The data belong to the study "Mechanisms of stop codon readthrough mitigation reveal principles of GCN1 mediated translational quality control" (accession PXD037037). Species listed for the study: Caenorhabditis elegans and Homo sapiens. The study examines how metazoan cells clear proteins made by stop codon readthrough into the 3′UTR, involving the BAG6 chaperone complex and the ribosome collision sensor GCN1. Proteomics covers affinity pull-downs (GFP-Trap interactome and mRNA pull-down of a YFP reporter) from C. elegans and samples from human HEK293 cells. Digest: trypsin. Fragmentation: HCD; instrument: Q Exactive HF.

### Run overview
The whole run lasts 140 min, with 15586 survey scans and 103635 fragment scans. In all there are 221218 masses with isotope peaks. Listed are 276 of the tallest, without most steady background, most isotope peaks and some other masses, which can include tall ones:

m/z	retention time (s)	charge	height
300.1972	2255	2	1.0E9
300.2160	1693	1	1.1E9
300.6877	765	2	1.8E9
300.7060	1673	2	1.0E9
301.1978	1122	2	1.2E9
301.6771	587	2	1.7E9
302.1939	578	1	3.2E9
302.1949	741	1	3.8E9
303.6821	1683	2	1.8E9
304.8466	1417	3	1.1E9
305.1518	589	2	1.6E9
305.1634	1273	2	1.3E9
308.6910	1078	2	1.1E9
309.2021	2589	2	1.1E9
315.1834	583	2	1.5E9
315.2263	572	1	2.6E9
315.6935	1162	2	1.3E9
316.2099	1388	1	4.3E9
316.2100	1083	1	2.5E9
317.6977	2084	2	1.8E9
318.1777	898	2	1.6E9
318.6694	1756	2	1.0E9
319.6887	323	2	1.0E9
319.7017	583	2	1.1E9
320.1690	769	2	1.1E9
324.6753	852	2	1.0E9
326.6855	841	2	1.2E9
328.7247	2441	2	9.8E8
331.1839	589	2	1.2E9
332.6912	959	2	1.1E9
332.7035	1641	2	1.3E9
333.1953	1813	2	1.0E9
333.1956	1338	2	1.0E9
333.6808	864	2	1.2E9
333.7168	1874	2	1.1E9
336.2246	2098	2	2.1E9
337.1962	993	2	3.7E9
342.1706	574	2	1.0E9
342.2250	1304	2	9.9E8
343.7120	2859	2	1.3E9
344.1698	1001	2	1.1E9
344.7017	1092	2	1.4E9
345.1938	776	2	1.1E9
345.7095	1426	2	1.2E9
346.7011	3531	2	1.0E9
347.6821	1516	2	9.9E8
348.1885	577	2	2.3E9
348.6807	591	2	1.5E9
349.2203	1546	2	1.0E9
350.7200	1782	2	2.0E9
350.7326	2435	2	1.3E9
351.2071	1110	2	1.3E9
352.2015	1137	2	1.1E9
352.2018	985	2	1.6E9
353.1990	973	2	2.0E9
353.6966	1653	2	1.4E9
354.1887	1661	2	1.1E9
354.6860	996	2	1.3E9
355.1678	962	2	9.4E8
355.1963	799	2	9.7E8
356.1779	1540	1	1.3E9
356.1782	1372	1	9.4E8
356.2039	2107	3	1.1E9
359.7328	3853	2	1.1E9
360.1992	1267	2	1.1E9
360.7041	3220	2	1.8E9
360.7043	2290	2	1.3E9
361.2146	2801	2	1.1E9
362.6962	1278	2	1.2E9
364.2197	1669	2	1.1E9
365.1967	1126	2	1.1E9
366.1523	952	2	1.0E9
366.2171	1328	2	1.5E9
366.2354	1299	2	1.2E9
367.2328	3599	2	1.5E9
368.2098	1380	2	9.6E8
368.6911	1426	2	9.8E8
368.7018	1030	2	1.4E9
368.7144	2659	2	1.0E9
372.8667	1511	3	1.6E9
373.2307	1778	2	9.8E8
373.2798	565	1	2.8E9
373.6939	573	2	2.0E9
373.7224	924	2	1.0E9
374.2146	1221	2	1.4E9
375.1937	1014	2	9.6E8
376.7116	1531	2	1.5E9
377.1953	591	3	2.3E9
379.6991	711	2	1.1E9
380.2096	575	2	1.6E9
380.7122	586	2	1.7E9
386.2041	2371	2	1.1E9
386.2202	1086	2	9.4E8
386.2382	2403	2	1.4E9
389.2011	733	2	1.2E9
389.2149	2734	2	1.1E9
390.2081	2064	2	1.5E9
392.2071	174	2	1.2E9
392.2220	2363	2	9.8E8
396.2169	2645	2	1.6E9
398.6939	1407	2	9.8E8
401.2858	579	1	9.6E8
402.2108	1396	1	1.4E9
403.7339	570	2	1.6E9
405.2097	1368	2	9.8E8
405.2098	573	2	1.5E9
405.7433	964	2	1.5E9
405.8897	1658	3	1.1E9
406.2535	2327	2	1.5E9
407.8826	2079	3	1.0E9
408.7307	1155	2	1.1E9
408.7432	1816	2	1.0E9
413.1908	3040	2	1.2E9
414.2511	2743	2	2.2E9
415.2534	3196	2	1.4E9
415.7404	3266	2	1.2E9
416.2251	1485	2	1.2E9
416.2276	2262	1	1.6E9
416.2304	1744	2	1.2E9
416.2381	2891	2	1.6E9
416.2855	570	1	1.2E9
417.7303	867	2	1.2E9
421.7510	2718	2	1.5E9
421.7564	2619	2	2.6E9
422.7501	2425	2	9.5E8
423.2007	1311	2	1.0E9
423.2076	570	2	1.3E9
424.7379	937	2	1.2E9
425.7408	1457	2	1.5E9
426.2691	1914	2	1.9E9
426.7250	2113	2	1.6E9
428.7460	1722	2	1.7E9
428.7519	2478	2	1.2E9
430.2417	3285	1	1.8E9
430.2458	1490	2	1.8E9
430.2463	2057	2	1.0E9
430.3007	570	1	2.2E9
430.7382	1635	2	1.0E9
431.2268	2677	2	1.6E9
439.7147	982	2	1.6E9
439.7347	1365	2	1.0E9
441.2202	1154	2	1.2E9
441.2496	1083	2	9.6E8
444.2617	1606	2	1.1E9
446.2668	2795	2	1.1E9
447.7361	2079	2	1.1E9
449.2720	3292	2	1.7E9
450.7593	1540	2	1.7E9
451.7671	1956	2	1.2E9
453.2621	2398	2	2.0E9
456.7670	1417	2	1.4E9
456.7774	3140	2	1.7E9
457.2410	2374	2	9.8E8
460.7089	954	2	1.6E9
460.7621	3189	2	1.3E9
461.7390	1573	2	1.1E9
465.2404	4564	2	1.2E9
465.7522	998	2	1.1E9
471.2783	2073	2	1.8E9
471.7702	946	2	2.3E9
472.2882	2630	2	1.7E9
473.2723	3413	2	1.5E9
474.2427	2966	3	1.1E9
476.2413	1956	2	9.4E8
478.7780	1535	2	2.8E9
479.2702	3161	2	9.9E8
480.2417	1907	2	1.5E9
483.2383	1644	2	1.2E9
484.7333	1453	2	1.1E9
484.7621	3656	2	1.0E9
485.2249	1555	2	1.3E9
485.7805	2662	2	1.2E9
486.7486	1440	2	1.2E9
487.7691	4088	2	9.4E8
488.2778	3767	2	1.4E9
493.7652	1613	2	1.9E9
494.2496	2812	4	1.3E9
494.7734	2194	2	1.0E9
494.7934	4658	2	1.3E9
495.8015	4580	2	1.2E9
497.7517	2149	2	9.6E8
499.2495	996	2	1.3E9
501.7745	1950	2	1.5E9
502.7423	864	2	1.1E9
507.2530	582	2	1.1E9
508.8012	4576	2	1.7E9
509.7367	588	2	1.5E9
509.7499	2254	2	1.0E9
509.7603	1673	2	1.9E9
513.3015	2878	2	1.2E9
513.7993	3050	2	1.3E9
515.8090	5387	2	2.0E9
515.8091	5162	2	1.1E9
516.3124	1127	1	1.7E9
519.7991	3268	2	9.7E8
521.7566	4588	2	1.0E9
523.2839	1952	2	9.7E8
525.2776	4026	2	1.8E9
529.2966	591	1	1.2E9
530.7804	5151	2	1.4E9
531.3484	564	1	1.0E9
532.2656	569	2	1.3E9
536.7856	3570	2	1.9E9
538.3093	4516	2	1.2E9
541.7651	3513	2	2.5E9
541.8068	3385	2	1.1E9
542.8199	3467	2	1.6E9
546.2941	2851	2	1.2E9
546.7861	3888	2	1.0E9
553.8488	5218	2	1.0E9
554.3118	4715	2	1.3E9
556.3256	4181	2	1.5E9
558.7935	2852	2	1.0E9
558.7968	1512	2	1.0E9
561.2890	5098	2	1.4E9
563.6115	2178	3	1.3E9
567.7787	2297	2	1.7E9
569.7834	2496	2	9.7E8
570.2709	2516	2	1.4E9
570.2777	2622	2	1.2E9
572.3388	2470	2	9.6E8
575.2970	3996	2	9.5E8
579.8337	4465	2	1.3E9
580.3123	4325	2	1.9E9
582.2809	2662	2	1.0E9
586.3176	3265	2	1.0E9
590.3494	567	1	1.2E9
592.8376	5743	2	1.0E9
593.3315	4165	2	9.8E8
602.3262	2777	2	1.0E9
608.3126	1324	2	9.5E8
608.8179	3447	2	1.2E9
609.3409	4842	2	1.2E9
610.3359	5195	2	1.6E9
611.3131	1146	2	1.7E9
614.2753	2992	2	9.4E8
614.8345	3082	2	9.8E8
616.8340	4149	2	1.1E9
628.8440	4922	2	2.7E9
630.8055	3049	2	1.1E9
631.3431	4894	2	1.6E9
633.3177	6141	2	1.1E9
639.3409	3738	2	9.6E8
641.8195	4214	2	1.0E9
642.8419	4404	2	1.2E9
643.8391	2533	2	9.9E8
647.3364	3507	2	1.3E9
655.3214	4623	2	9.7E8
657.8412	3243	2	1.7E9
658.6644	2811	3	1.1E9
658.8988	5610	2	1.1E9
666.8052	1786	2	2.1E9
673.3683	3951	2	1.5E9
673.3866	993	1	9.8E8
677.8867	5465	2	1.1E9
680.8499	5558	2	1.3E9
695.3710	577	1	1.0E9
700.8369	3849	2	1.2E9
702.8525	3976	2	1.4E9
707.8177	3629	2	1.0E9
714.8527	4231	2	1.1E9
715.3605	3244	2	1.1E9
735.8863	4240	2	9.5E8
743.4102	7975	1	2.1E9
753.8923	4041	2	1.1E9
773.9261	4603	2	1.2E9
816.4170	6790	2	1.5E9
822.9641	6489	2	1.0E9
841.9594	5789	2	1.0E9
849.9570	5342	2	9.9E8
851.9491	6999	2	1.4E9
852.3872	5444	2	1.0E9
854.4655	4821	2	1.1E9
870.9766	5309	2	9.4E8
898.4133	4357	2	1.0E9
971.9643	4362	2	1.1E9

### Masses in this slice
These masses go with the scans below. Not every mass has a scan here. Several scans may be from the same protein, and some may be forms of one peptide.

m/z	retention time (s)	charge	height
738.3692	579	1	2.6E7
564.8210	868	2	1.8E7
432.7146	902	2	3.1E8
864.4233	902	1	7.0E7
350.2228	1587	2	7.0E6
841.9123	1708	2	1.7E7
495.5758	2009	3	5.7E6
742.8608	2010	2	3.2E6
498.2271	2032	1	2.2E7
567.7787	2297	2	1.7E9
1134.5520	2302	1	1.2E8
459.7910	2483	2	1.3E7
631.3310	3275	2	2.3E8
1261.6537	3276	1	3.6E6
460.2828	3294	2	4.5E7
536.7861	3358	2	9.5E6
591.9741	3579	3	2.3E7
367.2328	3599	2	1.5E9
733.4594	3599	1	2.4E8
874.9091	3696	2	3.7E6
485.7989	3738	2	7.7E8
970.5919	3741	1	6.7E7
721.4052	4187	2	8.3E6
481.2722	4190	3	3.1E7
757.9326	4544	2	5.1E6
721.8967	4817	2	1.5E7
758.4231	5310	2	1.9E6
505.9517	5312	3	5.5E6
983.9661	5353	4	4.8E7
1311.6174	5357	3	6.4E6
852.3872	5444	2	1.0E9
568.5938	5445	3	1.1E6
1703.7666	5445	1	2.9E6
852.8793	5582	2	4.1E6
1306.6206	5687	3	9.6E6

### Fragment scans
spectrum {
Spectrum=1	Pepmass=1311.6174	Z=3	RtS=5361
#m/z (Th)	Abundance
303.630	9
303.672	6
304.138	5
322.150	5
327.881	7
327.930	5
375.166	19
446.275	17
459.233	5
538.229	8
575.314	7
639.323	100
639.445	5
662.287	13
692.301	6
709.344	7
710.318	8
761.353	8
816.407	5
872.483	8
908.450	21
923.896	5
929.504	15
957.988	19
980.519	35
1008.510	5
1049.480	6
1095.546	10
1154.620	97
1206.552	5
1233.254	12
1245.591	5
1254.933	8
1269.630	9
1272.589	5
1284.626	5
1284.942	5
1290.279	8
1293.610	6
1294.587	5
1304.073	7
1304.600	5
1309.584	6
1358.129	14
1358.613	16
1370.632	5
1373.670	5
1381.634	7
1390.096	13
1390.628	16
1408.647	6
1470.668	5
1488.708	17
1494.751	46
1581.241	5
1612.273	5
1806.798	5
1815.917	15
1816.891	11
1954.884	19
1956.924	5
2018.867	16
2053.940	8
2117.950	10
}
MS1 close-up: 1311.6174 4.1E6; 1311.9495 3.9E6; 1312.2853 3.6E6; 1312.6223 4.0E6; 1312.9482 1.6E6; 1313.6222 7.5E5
Leading candidate: ATPYNYPVPVRDDGNM[Oxidation]PDVPSHPQDPQGPSLEWLK
Probability correct: 90%
Alternatives: nothing close
Protein: NADH dehydrogenase [ubiquinone] 1 alpha subcomplex subunit 3 (NDUFA3, O95167, Homo sapiens)
Annotated peaks:
1154.620,y10
1494.751,y13
908.450,y16++
957.988,y17++
375.166,internal PYN
1954.884,b18-CH4SO
446.275,y3
1488.708,b13
2018.867,b18
929.504,y8
1815.917,y16
1390.096,b25++
662.287,internal PSHPQD
2117.950,b19
1269.630,y11
2053.940,b19-CH4SO
872.483,y7
1290.279,precursor-CH4SO+++
538.229,internal PYNY
710.318,b6
575.314,y4
692.301,b6-H2O
304.138,internal PSH-H2O
816.407,y14++
322.150,internal PSH
1806.798,b16
1612.273,y29++
1373.670,b12

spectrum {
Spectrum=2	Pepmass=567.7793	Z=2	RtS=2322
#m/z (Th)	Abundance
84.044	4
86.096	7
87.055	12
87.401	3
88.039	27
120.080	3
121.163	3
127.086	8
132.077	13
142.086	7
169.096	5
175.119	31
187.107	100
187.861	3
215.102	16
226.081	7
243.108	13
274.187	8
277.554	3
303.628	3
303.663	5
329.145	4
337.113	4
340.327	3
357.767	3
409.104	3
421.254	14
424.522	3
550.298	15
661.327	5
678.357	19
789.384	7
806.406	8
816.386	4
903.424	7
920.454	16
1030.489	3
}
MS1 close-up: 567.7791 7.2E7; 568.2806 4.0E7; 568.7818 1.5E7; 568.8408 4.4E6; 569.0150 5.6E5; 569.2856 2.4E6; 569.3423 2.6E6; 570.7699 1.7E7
Leading candidate: DVNQQEFVR
Probability correct: 99%
Alternatives: nothing close
Protein: Small ribosomal subunit protein eS19 (RPS19, P39019, Homo sapiens)
Annotated peaks:
187.107,a2
175.119,y1
88.039,a1
678.357,y5
215.102,b2
920.454,y7
550.298,y4
421.254,y3
243.108,internal NQ
87.055,immonium N
274.187,y2
806.406,y6
789.384,y6-NH3
903.424,y7-NH3
661.327,y5-NH3
329.145,b3
84.044,immonium E-H2O
120.080,immonium F

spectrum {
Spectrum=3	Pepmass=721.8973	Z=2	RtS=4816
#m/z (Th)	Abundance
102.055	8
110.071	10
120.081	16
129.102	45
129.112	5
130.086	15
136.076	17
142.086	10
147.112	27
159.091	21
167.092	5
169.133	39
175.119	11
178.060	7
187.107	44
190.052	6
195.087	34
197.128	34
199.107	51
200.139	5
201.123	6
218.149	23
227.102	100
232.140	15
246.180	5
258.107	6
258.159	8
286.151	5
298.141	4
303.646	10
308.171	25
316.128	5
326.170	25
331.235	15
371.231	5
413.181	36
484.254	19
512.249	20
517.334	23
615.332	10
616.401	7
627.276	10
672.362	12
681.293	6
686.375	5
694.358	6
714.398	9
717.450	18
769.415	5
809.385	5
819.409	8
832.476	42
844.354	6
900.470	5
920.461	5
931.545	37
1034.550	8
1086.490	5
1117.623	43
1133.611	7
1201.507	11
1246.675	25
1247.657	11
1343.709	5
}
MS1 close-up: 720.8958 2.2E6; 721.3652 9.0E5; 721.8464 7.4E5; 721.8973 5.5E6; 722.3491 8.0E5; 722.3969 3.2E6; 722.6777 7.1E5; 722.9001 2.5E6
Leading candidate: VPEWVDTVK[Carboxymethyl]LAK
Probability correct: 75%
Alternatives: nothing close
Protein: Small ribosomal subunit protein eS19 (RPS19, P39019, Homo sapiens), if the peptide is right
Annotated peaks:
227.102,internal PE
199.107,internal PE-CO
129.102,y1-H2O
1117.623,y9
832.476,y7
169.133,a2
931.545,y8
413.181,internal PEW
197.128,b2
147.112,y1
326.170,b3
1246.675,y10
218.149,y2
517.334,y4
159.091,immonium W
512.249,b4
484.254,a4
717.450,y6
130.086,y1-NH3
331.235,y3
672.362,y11++
627.276,internal PEWVD
102.055,immonium E
616.401,y5
201.123,y2-NH3
1343.709,y11
809.385,b7-H2O
371.231,internal K[Carboxymethyl]LA
200.139,y2-H2O
316.128,internal EW

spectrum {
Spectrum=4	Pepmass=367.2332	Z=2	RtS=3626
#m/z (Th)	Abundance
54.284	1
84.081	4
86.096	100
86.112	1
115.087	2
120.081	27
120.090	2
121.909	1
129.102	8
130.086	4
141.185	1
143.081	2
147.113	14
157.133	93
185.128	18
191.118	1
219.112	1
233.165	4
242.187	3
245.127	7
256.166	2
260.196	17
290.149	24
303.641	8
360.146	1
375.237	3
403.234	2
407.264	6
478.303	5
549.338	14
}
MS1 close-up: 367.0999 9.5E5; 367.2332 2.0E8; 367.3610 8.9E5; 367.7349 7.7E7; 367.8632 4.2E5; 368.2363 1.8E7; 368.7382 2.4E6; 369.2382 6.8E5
Leading candidate: ALAAFLK
Probability correct: 99%
Alternatives: nothing close
Protein: Small ribosomal subunit protein eS19 (RPS19, P39019, Homo sapiens)
Annotated peaks:
86.096,immonium L/I
157.133,a2
120.081,immonium F
290.149,internal AAF
185.128,b2
260.196,y2
549.338,y5
147.113,y1
129.102,y1-H2O
407.264,y3
478.303,y4
84.081,immonium K-NH3
130.086,y1-NH3
242.187,y2-H2O
256.166,b3
403.234,internal LAAF
143.081,internal AA
115.087,internal AA-CO
219.112,internal AF
191.118,internal AF-CO

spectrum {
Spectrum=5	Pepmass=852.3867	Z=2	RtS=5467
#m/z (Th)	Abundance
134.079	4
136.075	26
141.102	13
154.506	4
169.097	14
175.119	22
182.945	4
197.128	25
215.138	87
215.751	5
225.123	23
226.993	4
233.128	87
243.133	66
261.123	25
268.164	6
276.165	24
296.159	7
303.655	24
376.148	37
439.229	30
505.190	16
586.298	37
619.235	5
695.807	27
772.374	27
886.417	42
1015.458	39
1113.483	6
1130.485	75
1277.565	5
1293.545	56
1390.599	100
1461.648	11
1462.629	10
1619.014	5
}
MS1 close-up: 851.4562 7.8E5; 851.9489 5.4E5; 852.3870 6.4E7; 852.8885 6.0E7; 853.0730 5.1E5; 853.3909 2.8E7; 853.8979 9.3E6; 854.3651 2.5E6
Leading candidate: ELAPYDENWFYTR
Probability correct: 99%
Alternatives: nothing close
Protein: Small ribosomal subunit protein eS19 (RPS19, P39019, Homo sapiens)
Annotated peaks:
1390.599,y10
233.128,internal PY-CO
215.138,a2
1130.485,y8
243.133,b2
1293.545,y9
886.417,y6
1015.458,y7
586.298,y4
376.148,internal PYD
439.229,y3
772.374,y5
695.807,y10++
136.075,immonium Y
261.123,internal PY
276.165,y2
225.123,b2-H2O
175.119,y1
505.190,internal PYDE
169.097,internal AP
141.102,internal AP-CO
1461.648,y11
296.159,b3-H2O
619.235,internal PYDEN

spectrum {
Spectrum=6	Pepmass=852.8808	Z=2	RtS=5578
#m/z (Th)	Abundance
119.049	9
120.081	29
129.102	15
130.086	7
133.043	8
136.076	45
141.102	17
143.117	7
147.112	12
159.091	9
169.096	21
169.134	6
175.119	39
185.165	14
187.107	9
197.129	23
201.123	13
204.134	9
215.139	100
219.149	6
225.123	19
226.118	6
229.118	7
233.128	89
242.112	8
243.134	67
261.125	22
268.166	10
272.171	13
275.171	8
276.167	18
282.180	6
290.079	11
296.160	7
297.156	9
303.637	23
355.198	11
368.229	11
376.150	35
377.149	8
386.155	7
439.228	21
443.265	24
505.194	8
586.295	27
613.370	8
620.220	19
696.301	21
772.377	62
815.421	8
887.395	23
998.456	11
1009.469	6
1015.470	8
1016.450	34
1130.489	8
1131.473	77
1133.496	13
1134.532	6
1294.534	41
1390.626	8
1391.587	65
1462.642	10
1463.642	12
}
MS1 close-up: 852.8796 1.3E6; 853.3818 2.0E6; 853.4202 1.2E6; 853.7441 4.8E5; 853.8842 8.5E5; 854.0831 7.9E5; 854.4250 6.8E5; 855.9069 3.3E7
Relative to scan 5, the neutral mass is about 0.99 Da heavier. Recurring here: scan 5's b2, y1, y2, y3, y4 and y5. Moved by the same mass: that scan's y6 to 887.395, y7 to 1016.450, y8 to 1131.473, y9 to 1294.534, y10 to 1391.587.
Leading candidate: ELAPYDEN[Deamidated]WFYTR
Probability correct: 99%
Alternatives: nothing close
Protein: Small ribosomal subunit protein eS19 (RPS19, P39019, Homo sapiens)
Annotated peaks:
215.139,a2
233.128,internal PY-CO
1131.473,y8
243.134,b2
1391.587,y10
772.377,y5
136.076,immonium Y
1294.534,y9
175.119,y1
376.150,internal PYD
1016.450,y7
120.081,immonium F
586.295,y4
887.395,y6
261.125,internal PY
696.301,y10++
439.228,y3
169.096,internal AP
620.220,internal PYDEN[Deamidated]
225.123,b2-H2O
276.167,y2
141.102,internal AP-CO
1463.642,y11 isotope
1462.642,y11
159.091,immonium W
505.194,internal PYDE
296.160,b3-H2O
282.180,internal LAP

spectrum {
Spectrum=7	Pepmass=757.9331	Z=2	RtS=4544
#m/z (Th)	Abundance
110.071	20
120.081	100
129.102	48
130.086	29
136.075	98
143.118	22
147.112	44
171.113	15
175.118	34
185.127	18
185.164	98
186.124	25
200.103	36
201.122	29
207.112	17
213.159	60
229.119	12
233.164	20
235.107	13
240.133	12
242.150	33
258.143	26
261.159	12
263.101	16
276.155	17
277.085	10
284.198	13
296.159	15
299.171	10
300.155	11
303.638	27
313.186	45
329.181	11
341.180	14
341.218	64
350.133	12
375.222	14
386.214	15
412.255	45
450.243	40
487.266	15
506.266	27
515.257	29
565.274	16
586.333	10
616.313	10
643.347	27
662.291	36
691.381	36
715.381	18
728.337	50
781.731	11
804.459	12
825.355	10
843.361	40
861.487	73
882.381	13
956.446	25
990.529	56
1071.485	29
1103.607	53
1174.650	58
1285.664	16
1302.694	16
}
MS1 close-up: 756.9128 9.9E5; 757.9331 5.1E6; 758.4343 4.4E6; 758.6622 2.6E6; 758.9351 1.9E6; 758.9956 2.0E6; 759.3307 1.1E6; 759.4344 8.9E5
Leading candidate: VLQALEGLK[Carbamidomethyl]MVEK
Probability correct: 75%
Alternatives: nothing close
Protein: Small ribosomal subunit protein eS19 (RPS19, P39019, Homo sapiens), if the peptide is right
Annotated peaks:
185.164,a2
861.487,y7
341.218,b3
213.159,b2
1174.650,y10
990.529,y8
1103.607,y9
129.102,y1-H2O
313.186,internal LQA
412.255,b4
147.112,y1
200.103,internal QA
691.381,y5
242.150,internal LQ
130.086,y1-NH3
201.122,internal VE-CO
506.266,y4
643.347,y11-NH3++
258.143,y2-H2O
143.118,internal GL-CO
185.127,internal AL
276.155,y2
1302.694,y11
1285.664,y11-NH3
171.113,internal GL
487.266,internal GLK[Carbamidomethyl]M
375.222,y3
804.459,y6
229.119,internal VE
300.155,internal LEG

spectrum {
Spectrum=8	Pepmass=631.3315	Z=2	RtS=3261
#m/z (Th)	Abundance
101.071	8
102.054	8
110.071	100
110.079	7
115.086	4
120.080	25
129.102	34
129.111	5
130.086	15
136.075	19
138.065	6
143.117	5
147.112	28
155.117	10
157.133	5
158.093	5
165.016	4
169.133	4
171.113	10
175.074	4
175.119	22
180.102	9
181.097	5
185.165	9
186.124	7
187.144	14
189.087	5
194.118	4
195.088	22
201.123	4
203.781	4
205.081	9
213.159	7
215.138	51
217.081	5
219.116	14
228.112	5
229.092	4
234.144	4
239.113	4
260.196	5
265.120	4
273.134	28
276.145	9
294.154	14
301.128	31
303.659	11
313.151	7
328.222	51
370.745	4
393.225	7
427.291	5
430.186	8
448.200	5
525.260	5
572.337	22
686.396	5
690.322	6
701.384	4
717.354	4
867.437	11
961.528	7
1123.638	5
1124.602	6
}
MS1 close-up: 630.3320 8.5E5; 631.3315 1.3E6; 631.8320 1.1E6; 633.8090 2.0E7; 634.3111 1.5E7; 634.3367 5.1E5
Leading candidate: HYFIEPSQLK
Probability correct: 99%
Alternatives: nothing close
Protein: Membrane-bound glycerophospholipid O-acyltransferase 2 (MBOAT2, Q6ZWT7, Homo sapiens)
Annotated peaks:
110.071,immonium H
129.102,y1-H2O
301.128,b2
147.112,y1
273.134,a2
120.080,immonium F
572.337,y5
136.075,immonium Y
130.086,y1-NH3
101.071,immonium Q
430.186,b3-H2O
102.054,immonium E
313.151,internal PSQ
961.528,y8
1124.602,y9
690.322,b5
260.196,y2
448.200,b3
701.384,y6

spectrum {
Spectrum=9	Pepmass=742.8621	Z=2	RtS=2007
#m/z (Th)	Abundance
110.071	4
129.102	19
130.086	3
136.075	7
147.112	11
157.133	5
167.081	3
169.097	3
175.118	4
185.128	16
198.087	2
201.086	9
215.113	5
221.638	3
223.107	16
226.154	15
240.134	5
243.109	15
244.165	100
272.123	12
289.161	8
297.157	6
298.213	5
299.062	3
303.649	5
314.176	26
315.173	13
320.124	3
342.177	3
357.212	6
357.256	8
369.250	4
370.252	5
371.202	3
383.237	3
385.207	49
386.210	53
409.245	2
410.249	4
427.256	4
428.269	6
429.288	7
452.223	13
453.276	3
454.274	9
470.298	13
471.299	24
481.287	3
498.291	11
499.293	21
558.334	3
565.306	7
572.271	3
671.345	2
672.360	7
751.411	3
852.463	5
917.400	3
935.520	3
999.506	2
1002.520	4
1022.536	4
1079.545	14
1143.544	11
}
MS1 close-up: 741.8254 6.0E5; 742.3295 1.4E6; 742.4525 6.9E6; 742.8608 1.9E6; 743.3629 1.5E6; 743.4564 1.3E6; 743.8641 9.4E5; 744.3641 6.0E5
Leading candidate: GGAGVGSM[Oxidation]TK[Carboxymethyl]IYGGR
Probability correct: 40%
Alternatives: nothing close
Protein: Small ribosomal subunit protein eS19 (RPS19, P39019, Homo sapiens), if the peptide is right
Annotated peaks:
243.109,b4
1079.545,y10-CH4SO
452.223,y4
1143.544,y10
289.161,y3
136.075,immonium Y
565.306,y5
215.113,y2-NH3
852.463,y7
175.118,y1
751.411,y6
342.177,b5
572.271,y10++
999.506,y8

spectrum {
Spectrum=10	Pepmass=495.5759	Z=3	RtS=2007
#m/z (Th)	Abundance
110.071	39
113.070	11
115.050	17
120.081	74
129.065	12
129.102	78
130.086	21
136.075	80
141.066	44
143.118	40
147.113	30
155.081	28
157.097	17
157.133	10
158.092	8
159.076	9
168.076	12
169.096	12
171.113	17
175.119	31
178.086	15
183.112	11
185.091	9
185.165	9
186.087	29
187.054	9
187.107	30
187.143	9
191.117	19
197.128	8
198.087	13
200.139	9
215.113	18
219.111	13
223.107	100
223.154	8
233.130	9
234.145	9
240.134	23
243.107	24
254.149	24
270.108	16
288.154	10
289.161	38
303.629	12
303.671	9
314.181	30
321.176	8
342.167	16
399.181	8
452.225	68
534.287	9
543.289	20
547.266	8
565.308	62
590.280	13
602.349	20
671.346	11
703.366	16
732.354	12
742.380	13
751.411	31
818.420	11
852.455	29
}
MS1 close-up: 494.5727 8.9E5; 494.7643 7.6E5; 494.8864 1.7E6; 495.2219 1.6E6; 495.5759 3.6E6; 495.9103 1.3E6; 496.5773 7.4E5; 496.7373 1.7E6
Leading candidate: GGAGVGSM[Oxidation]TK[Carboxymethyl]IYGGR
Probability correct: 75%
Alternatives: nothing close
Protein: Small ribosomal subunit protein eS19 (RPS19, P39019, Homo sapiens), if the peptide is right
Annotated peaks:
136.075,immonium Y
452.225,y4
565.308,y5
289.161,y3
175.119,y1
751.411,y6
186.087,b3
852.455,y7
243.107,b4
215.113,y2-NH3
115.050,b2
168.076,b3-H2O
158.092,a3

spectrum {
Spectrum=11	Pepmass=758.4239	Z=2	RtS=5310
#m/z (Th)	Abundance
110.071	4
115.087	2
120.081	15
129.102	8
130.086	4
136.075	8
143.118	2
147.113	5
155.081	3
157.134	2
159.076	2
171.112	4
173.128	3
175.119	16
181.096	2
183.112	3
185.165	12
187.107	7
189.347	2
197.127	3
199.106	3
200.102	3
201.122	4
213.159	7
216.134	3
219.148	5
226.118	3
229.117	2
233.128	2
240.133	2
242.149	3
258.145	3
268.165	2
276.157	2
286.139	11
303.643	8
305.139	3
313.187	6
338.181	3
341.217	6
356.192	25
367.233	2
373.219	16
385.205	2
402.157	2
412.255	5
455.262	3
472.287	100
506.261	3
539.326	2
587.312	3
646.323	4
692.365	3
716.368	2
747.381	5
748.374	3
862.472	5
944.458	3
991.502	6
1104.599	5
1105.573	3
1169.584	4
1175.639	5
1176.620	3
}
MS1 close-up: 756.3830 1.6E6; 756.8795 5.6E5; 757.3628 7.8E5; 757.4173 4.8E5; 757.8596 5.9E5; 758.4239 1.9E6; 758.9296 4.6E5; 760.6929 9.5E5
Leading candidate: VLQALEGLK[Carboxymethyl]MVEK
Probability correct: 75%
Alternatives: nothing close
Protein: Small ribosomal subunit protein eS19 (RPS19, P39019, Homo sapiens), if the peptide is right
Annotated peaks:
185.165,a2
129.102,y1-H2O
213.159,b2
341.217,b3
991.502,y8
147.113,y1
1175.639,y10
1104.599,y9
862.472,y7
412.255,b4
130.086,y1-NH3
258.145,y2-H2O
692.365,y5
506.261,y4
276.157,y2

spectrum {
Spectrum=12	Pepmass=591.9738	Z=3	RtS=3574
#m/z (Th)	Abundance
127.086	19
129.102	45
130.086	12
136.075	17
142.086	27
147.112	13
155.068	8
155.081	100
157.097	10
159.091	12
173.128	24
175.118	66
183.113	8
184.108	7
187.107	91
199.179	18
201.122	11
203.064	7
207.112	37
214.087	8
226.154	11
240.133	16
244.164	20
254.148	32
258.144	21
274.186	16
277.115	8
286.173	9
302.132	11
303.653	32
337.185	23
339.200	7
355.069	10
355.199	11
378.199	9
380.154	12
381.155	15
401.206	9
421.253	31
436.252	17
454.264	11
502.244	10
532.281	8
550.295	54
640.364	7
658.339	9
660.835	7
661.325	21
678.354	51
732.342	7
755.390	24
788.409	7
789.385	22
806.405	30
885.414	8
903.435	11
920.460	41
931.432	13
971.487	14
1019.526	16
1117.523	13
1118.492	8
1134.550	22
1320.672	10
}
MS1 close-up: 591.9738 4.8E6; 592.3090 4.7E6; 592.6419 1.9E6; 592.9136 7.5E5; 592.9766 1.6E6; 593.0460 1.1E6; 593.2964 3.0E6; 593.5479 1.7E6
Compared with scan 2, this peptide measures about 639.36 Da heavier. Shared peaks include scan 2's y1, y2, y3, y4, y5, y6 and y7.
Leading candidate: PGVTVK[Carboxymethyl]DVNQQEFVR
Probability correct: 75%
Alternatives: nothing close
Protein: Small ribosomal subunit protein eS19 (RPS19, P39019, Homo sapiens), if the peptide is right
Annotated peaks:
155.081,b2
175.118,y1
550.295,y4
678.354,y5
129.102,internal GV-CO
920.460,y7
254.148,b3
421.253,y3
806.405,y6
755.390,b7
173.128,internal VT-CO
337.185,b4-H2O
789.385,y6-NH3
1134.550,y9
661.325,y5-NH3
258.144,internal GVT
127.086,a2
436.252,b5-H2O
274.186,y2
240.133,internal GVT-H2O
1019.526,y8
1117.523,y9-NH3
355.199,b4
454.264,b5
226.154,a3
903.435,y7-NH3
302.132,internal K[Carboxymethyl]D
201.122,internal VT
157.097,internal GV
286.173,internal VK[Carboxymethyl]
378.199,b7++
183.113,internal VT-H2O
532.281,y4-H2O
277.115,internal EF
788.409,y6-H2O
640.364,b6
660.835,y10++

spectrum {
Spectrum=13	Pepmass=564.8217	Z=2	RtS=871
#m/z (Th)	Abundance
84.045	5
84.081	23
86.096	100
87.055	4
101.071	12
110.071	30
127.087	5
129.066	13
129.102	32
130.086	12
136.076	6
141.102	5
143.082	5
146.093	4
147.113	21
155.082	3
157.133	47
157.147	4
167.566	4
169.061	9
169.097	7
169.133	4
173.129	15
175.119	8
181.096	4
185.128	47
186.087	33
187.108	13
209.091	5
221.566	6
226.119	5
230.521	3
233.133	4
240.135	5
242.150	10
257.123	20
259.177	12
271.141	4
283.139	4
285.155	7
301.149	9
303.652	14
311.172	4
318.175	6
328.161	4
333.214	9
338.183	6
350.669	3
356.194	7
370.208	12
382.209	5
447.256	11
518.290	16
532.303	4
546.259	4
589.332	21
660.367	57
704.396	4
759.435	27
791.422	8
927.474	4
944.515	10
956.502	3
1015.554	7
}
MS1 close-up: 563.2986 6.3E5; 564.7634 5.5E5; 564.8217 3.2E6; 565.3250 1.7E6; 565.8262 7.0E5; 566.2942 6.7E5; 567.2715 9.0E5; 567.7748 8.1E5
Leading candidate: IAGQVAAANK[Carboxymethyl]K
Probability correct: 75%
Alternatives: nothing close
Protein: Small ribosomal subunit protein eS19 (RPS19, P39019, Homo sapiens), if the peptide is right
Annotated peaks:
86.096,immonium L/I
660.367,y6
157.133,a2
185.128,b2
186.087,internal GQ
129.102,y1-H2O
759.435,y7
84.081,immonium K-NH3
589.332,y5
147.113,y1
257.123,internal AGQ
518.290,y4
129.066,internal AG
101.071,immonium Q
370.208,b4
130.086,y1-NH3
447.256,y3
944.515,y9
242.150,b3
333.214,y2
301.149,internal NK[Carboxymethyl]
1015.554,y10
356.194,internal AGQV
285.155,internal GQV
84.045,immonium Q-NH3
143.082,internal AA
328.161,internal AAAN
87.055,immonium N

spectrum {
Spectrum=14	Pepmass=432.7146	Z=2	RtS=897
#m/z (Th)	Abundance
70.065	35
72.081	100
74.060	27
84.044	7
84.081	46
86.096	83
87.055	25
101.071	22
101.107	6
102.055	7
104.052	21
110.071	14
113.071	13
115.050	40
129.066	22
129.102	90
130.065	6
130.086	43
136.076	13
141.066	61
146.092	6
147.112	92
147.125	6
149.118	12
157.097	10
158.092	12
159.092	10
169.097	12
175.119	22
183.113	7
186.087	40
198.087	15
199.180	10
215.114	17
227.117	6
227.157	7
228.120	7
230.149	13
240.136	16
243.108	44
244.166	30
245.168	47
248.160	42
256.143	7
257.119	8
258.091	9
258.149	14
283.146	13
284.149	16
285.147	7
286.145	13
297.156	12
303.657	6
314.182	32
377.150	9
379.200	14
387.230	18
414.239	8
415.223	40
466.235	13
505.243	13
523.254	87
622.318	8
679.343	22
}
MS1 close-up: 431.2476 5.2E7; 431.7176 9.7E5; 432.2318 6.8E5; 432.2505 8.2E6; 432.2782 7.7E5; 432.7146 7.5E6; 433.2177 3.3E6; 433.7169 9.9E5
Leading candidate: GGAGVGSMTK
Probability correct: 99%
Alternatives: nothing close
Protein: Small ribosomal subunit protein eS19 (RPS19, P39019, Homo sapiens)
Annotated peaks:
72.081,immonium V
147.112,y1
129.102,y1-H2O
523.254,y5
84.081,immonium K-NH3
243.108,b4
130.086,y1-NH3
248.160,y2
186.087,b3
115.050,b2
74.060,immonium T
87.055,a2
101.071,internal GA-CO
129.066,internal GA
679.343,y7
104.052,immonium M
215.114,a4
379.200,y3
505.243,y5-H2O
466.235,y4
230.149,y2-H2O
158.092,a3
157.097,internal GV
377.150,internal GSMT
622.318,y6
101.107,immonium K

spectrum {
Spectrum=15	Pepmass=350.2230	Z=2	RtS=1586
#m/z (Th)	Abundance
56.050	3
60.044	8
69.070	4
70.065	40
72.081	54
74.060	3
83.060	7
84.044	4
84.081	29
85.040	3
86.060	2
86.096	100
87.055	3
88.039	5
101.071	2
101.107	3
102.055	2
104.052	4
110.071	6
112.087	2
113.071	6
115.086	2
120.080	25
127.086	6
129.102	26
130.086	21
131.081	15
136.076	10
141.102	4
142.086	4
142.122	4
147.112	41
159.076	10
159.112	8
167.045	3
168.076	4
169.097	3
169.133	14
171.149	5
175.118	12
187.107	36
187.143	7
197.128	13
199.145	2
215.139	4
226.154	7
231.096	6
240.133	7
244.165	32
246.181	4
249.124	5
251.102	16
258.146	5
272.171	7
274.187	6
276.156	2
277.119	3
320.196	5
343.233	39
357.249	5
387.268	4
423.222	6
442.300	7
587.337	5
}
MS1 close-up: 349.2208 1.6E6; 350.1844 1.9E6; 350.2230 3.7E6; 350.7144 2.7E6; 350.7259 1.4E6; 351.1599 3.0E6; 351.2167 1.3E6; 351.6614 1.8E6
Leading candidate: ASVVPVK
Probability correct: 99%
Alternatives: nothing close
Protein: Isoform 2 of ATP synthase F(0) complex subunit f, mitochondrial (ATP5MF, P56134-2, Homo sapiens)
Annotated peaks:
72.081,immonium V
147.112,y1
70.065,immonium P
343.233,y3
84.081,immonium K-NH3
129.102,y1-H2O
130.086,y1-NH3
131.081,a2
159.076,b2
60.044,immonium S
442.300,y4
240.133,b3-H2O
258.146,b3
246.181,y2
101.107,immonium K

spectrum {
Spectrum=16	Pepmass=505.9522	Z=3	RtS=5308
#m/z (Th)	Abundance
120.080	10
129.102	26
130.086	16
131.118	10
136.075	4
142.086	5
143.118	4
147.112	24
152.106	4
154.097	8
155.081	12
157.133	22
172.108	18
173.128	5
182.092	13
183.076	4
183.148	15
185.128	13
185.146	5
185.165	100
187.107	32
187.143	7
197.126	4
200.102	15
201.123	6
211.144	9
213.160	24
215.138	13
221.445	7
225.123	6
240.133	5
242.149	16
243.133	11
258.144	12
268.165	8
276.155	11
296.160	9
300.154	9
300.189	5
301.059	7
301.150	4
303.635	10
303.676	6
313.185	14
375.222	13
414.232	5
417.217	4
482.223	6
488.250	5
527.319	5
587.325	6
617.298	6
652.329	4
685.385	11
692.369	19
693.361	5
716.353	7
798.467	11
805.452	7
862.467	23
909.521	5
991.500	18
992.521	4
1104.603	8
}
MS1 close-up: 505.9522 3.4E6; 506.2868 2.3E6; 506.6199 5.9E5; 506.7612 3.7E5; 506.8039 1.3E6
Leading candidate: VLQALEGLK[Carboxymethyl]MVEK
Probability correct: 75%
Alternatives: nothing close
Protein: Small ribosomal subunit protein eS19 (RPS19, P39019, Homo sapiens), if the peptide is right
Annotated peaks:
185.165,a2
129.102,y1-H2O
147.112,y1
213.160,b2
862.467,y7
692.369,y5
991.500,y8
130.086,y1-NH3
313.185,internal LQA
375.222,y3
258.144,y2-H2O
276.155,y2
685.385,b12++
300.154,internal LEG
1104.603,y9
805.452,y6
488.250,y4-H2O
417.217,internal K[Carboxymethyl]MV

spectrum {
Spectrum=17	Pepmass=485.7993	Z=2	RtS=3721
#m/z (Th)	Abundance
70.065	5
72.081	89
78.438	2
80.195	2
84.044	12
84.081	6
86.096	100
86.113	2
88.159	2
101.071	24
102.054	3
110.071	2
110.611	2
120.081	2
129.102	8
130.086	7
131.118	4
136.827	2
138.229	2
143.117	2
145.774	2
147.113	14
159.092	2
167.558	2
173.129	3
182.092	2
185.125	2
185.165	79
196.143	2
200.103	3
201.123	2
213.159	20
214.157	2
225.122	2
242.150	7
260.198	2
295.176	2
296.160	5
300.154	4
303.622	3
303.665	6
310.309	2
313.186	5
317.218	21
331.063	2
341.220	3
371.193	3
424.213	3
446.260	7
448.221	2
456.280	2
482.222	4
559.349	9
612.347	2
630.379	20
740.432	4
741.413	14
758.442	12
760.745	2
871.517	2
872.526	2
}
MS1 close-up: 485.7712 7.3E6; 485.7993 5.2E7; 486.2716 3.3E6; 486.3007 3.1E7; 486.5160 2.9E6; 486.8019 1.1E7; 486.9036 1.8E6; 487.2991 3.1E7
Leading candidate: VLQALEGLK
Probability correct: 99%
Alternatives: nothing close
Protein: Small ribosomal subunit protein eS19 (RPS19, P39019, Homo sapiens)
Annotated peaks:
86.096,immonium L/I
72.081,immonium V
185.165,a2
101.071,immonium Q
317.218,y3
630.379,y6
213.159,b2
147.113,y1
741.413,y7-NH3
758.442,y7
84.044,immonium E-H2O
559.349,y5
129.102,y1-H2O
242.150,internal LQ
130.086,y1-NH3
446.260,y4
84.081,immonium K-NH3
313.186,internal LQA
300.154,internal LEG
740.432,y7-H2O
371.193,internal ALEG
102.054,immonium E
341.220,b3
200.103,internal QA
872.526,y8 isotope
260.198,y2
871.517,y8

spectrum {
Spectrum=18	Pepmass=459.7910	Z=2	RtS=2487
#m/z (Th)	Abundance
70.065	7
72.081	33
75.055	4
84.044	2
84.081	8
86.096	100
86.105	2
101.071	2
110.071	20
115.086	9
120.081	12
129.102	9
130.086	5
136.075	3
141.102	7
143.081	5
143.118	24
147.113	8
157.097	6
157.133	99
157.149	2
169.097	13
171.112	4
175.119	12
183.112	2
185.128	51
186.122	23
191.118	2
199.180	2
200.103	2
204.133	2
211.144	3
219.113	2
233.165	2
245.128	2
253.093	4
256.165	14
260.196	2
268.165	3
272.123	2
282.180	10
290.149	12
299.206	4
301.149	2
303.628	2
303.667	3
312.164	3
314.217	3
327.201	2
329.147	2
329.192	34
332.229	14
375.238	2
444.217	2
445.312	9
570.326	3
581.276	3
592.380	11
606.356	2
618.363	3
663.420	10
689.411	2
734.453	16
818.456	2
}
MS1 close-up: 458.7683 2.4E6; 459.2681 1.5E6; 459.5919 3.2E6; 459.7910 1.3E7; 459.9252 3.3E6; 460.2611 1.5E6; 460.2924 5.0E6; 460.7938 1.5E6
Against scan 4, the neutral mass is about 185.12 Da heavier. Shared peaks include that scan's b2, b3 and y1. Moved by the same mass: that scan's y2 to 445.312 (y3 here), y3 to 592.380 (y4 here), y4 to 663.420 (y5 here), y5 to 734.453 (y6 here).
Leading candidate: ALAAFLK[Carbamidomethyl]K
Probability correct: 75%
Alternatives: nothing close
Protein: Small ribosomal subunit protein eS19 (RPS19, P39019, Homo sapiens), if the peptide is right
Annotated peaks:
86.096,immonium L/I
157.133,a2
185.128,b2
734.453,y6
332.229,y2
256.165,b3
120.081,immonium F
290.149,internal AAF
592.380,y4
663.420,y5
115.086,internal AA-CO
129.102,y1-H2O
445.312,y3
147.113,y1
84.081,immonium K-NH3
130.086,y1-NH3
143.081,internal AA
299.206,a4
314.217,y2-H2O
219.113,internal AF
327.201,b4
191.118,internal AF-CO

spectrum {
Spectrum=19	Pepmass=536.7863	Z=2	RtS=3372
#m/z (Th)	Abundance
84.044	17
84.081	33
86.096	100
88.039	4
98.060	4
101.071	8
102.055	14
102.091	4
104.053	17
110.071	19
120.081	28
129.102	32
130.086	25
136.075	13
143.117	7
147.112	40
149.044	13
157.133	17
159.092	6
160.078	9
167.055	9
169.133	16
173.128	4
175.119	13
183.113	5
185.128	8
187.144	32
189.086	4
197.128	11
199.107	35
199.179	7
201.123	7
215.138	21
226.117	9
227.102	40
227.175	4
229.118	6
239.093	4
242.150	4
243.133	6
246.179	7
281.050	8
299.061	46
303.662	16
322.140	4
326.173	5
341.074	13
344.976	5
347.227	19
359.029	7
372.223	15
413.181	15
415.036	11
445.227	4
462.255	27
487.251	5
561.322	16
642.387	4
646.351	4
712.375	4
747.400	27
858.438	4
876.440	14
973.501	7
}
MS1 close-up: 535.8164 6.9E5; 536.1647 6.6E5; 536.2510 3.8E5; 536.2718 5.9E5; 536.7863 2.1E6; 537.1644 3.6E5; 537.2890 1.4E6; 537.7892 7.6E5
Leading candidate: VPEWVDTVK
Probability correct: 99%
Alternatives: nothing close
Protein: Small ribosomal subunit protein eS19 (RPS19, P39019, Homo sapiens)
Annotated peaks:
147.112,y1
84.081,immonium K-NH3
129.102,y1-H2O
747.400,y6
462.255,y4
130.086,y1-NH3
347.227,y3
84.044,immonium E-H2O
561.322,y5
169.133,a2
413.181,internal PEW
876.440,y7
102.055,immonium E
197.128,b2
246.179,y2
973.501,y8
159.092,immonium W
326.173,b3
487.251,y8++
858.438,y7-H2O
88.039,immonium D
445.227,y4-NH3

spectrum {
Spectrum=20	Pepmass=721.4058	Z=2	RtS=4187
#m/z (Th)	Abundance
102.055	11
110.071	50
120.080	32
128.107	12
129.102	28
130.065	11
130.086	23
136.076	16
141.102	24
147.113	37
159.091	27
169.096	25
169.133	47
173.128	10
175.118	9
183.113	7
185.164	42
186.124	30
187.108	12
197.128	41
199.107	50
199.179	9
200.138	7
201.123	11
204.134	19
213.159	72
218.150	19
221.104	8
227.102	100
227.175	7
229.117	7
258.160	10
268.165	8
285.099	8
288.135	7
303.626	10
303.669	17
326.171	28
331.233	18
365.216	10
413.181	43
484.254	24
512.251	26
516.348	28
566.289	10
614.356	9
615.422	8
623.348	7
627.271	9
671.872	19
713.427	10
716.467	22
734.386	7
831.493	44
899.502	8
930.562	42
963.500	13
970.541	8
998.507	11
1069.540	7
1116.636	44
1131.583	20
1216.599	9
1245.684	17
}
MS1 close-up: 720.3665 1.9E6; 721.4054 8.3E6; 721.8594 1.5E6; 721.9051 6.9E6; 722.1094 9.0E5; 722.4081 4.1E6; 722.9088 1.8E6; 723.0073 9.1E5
Relative to scan 19, the neutral mass is about 369.24 Da heavier. The peaks in common include that scan's b2, b3 and y1. Shifted by that mass: scan 19's y2 to 615.422 (y5 here), y3 to 716.467 (y6 here), y4 to 831.493 (y7 here), y5 to 930.562 (y8 here), y6 to 1116.636 (y9 here).
Leading candidate: VPEWVDTVK[Carbamidomethyl]LAK
Probability correct: 90%
Alternatives: nothing close
Protein: Small ribosomal subunit protein eS19 (RPS19, P39019, Homo sapiens)
Annotated peaks:
169.133,a2
1116.636,y9
831.493,y7
413.181,internal PEW
930.562,y8
197.128,b2
147.113,y1
326.171,b3
516.348,y4
129.102,y1-H2O
159.091,immonium W
512.251,b4
484.254,a4
130.086,y1-NH3
716.467,y6
218.150,y2
671.872,y11++
331.233,y3
1245.684,y10
201.123,y2-NH3
102.055,immonium E
615.422,y5
200.138,y2-H2O
623.348,y10++

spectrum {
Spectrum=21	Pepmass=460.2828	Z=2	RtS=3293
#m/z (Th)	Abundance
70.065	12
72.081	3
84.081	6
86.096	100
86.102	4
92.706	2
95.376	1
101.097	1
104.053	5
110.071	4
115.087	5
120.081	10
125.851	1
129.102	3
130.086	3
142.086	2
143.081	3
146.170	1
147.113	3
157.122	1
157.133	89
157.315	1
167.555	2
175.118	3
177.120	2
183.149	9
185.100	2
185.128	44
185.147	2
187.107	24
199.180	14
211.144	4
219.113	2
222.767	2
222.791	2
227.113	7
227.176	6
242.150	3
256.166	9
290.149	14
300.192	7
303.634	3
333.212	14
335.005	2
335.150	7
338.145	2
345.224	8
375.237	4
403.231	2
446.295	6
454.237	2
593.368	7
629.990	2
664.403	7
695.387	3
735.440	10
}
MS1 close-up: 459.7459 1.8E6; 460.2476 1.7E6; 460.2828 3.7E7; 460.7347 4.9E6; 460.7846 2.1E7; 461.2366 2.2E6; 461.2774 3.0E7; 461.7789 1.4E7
Against scan 4, the neutral mass is about 186.10 Da heavier. The peaks in common include scan 4's b2, b3 and y1. Moved by the same mass: that scan's y2 to 446.295 (y3 here), y3 to 593.368 (y4 here), y4 to 664.403 (y5 here), y5 to 735.440 (y6 here).
Leading candidate: ALAAFLK[Carboxymethyl]K
Probability correct: 75%
Alternatives: nothing close
Protein: Small ribosomal subunit protein eS19 (RPS19, P39019, Homo sapiens), if the peptide is right
Annotated peaks:
86.096,immonium L/I
157.133,a2
185.128,b2
333.212,y2
290.149,internal AAF
735.440,y6
120.081,immonium F
256.166,b3
593.368,y4
300.192,internal LK[Carboxymethyl]
664.403,y5
84.081,immonium K-NH3
446.295,y3
115.087,internal AA-CO
147.113,y1
130.086,y1-NH3
129.102,y1-H2O
143.081,internal AA
219.113,internal AF
403.231,internal LAAF

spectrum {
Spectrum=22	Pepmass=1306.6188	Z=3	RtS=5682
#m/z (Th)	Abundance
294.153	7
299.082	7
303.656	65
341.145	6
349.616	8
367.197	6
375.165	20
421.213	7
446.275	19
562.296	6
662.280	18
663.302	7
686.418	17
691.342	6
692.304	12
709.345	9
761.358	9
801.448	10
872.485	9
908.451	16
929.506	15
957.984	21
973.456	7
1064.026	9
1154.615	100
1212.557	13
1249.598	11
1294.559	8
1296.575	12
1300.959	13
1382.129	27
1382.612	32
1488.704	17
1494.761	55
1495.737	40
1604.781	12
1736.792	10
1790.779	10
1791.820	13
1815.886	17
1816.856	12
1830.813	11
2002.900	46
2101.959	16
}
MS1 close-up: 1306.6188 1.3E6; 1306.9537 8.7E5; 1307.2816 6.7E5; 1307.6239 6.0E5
Relative to scan 1, the neutral mass is about 15.00 Da lighter. The peaks in common include scan 1's y3, y7, y8, y10, y13, y16, y16++ and y17++. Shifted by that mass, divided by the ion's charge: scan 1's b25++ to 1382.612, y29++ to 1604.781.
Leading candidate: ATPYNYPVPVRDDGN[Deamidated]MPDVPSHPQDPQGPSLEWLK
Probability correct: 75%
Alternatives: ATPYNYPVPVRDDGNMPDVPSHPQDPQGPSLEWLK selected as M+1 5%
The 1 Da shift has two readings: isotope or deamidation.
Protein: NADH dehydrogenase [ubiquinone] 1 alpha subcomplex subunit 3 (NDUFA3, O95167, Homo sapiens)
Annotated peaks for the first candidate:
1154.615,y10
1494.761,y13
1382.612,b25++
957.984,y17++
375.165,internal PYN
446.275,y3
1488.704,b13
1815.886,y16
908.451,y16++
929.506,y8
1212.557,b22++
1604.781,y29++
692.304,b6-H2O
1736.792,b32++
1064.026,y19++
872.485,y7
341.145,internal PQD

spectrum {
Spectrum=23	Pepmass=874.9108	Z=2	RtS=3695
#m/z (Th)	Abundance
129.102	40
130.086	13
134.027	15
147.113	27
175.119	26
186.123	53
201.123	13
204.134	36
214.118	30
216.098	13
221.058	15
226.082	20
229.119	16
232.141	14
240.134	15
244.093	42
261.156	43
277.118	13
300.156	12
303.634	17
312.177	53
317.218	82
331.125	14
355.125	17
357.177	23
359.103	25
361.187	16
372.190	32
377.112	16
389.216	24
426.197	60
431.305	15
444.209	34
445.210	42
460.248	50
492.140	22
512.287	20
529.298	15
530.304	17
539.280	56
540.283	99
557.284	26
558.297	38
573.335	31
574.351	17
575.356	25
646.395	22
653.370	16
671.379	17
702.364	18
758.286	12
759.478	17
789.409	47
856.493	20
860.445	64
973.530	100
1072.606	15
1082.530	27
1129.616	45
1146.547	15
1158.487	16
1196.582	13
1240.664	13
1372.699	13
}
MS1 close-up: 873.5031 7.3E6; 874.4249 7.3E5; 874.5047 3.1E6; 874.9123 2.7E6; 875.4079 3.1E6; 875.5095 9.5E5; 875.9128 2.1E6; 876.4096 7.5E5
Leading candidate: C[Carbamidomethyl]SQ[Deamidated]DQGVLASELAQNK
Probability correct: 95%
Alternatives: nothing close
Protein: Coiled-coil domain-containing protein 86 (CCDC86, Q9H6F5, Homo sapiens)
Annotated peaks:
973.530,y9
860.445,y8
460.248,y4
789.409,y7
1129.616,y11
261.156,y2
129.102,y1-H2O
372.190,y3-NH3
573.335,y5
147.113,y1
359.103,b3-H2O
389.216,y3
492.140,b4
377.112,b3
1072.606,y10
130.086,y1-NH3
1372.699,y13

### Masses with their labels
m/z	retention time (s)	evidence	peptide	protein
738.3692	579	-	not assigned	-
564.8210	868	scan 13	IAGQVAAANK[Carboxymethyl]K (uncertain)	RPS19, if the peptide is right
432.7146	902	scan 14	GGAGVGSMTK	RPS19
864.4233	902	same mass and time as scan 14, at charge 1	GGAGVGSMTK	RPS19
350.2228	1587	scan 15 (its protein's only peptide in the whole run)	ASVVPVK	ATP5MF (rests on one peptide)
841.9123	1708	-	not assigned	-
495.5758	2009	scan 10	GGAGVGSM[Oxidation]TK[Carboxymethyl]IYGGR (uncertain)	RPS19, if the peptide is right
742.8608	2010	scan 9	GGAGVGSM[Oxidation]TK[Carboxymethyl]IYGGR (only a guess)	RPS19, if the peptide is right
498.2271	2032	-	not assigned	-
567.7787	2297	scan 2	DVNQQEFVR	RPS19
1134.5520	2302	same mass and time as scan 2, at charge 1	DVNQQEFVR	RPS19
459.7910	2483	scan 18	ALAAFLK[Carbamidomethyl]K (uncertain)	RPS19, if the peptide is right
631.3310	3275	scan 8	HYFIEPSQLK	MBOAT2
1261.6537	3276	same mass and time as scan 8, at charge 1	HYFIEPSQLK	MBOAT2
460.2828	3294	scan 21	ALAAFLK[Carboxymethyl]K (uncertain)	RPS19, if the peptide is right
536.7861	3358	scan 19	VPEWVDTVK	RPS19
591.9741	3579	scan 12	PGVTVK[Carboxymethyl]DVNQQEFVR (uncertain)	RPS19, if the peptide is right
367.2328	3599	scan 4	ALAAFLK	RPS19
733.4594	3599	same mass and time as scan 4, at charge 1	ALAAFLK	RPS19
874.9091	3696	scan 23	C[Carbamidomethyl]SQ[Deamidated]DQGVLASELAQNK	CCDC86
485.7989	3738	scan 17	VLQALEGLK	RPS19
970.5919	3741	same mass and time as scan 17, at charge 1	VLQALEGLK	RPS19
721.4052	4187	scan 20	VPEWVDTVK[Carbamidomethyl]LAK	RPS19
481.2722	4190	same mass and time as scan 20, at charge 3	VPEWVDTVK[Carbamidomethyl]LAK	RPS19
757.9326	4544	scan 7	VLQALEGLK[Carbamidomethyl]MVEK (uncertain)	RPS19, if the peptide is right
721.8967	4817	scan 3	VPEWVDTVK[Carboxymethyl]LAK (uncertain)	RPS19, if the peptide is right
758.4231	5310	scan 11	VLQALEGLK[Carboxymethyl]MVEK (uncertain)	RPS19, if the peptide is right
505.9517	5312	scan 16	VLQALEGLK[Carboxymethyl]MVEK (uncertain)	RPS19, if the peptide is right
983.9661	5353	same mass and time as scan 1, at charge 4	ATPYNYPVPVRDDGNM[Oxidation]PDVPSHPQDPQGPSLEWLK	NDUFA3
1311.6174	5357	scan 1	ATPYNYPVPVRDDGNM[Oxidation]PDVPSHPQDPQGPSLEWLK	NDUFA3
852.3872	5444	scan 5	ELAPYDENWFYTR	RPS19
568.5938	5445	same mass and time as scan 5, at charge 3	ELAPYDENWFYTR	RPS19
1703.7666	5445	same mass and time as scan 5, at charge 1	ELAPYDENWFYTR	RPS19
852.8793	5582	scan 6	ELAPYDEN[Deamidated]WFYTR	RPS19
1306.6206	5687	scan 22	ATPYNYPVPVRDDGN[Deamidated]MPDVPSHPQDPQGPSLEWLK (uncertain)	NDUFA3

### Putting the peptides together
- Scans 2, 4, 5, 6, 14, 17, 19 and 20: 7 peptides of Small ribosomal subunit protein eS19 (RPS19, P39019, Homo sapiens). These scans cover residues 8-23, 30-41, 44-56, 68-77 and 103-111 of its 145 residues. Scans 3, 7, 9, 10, 11, 12, 13, 16, 18 and 21 may belong here too.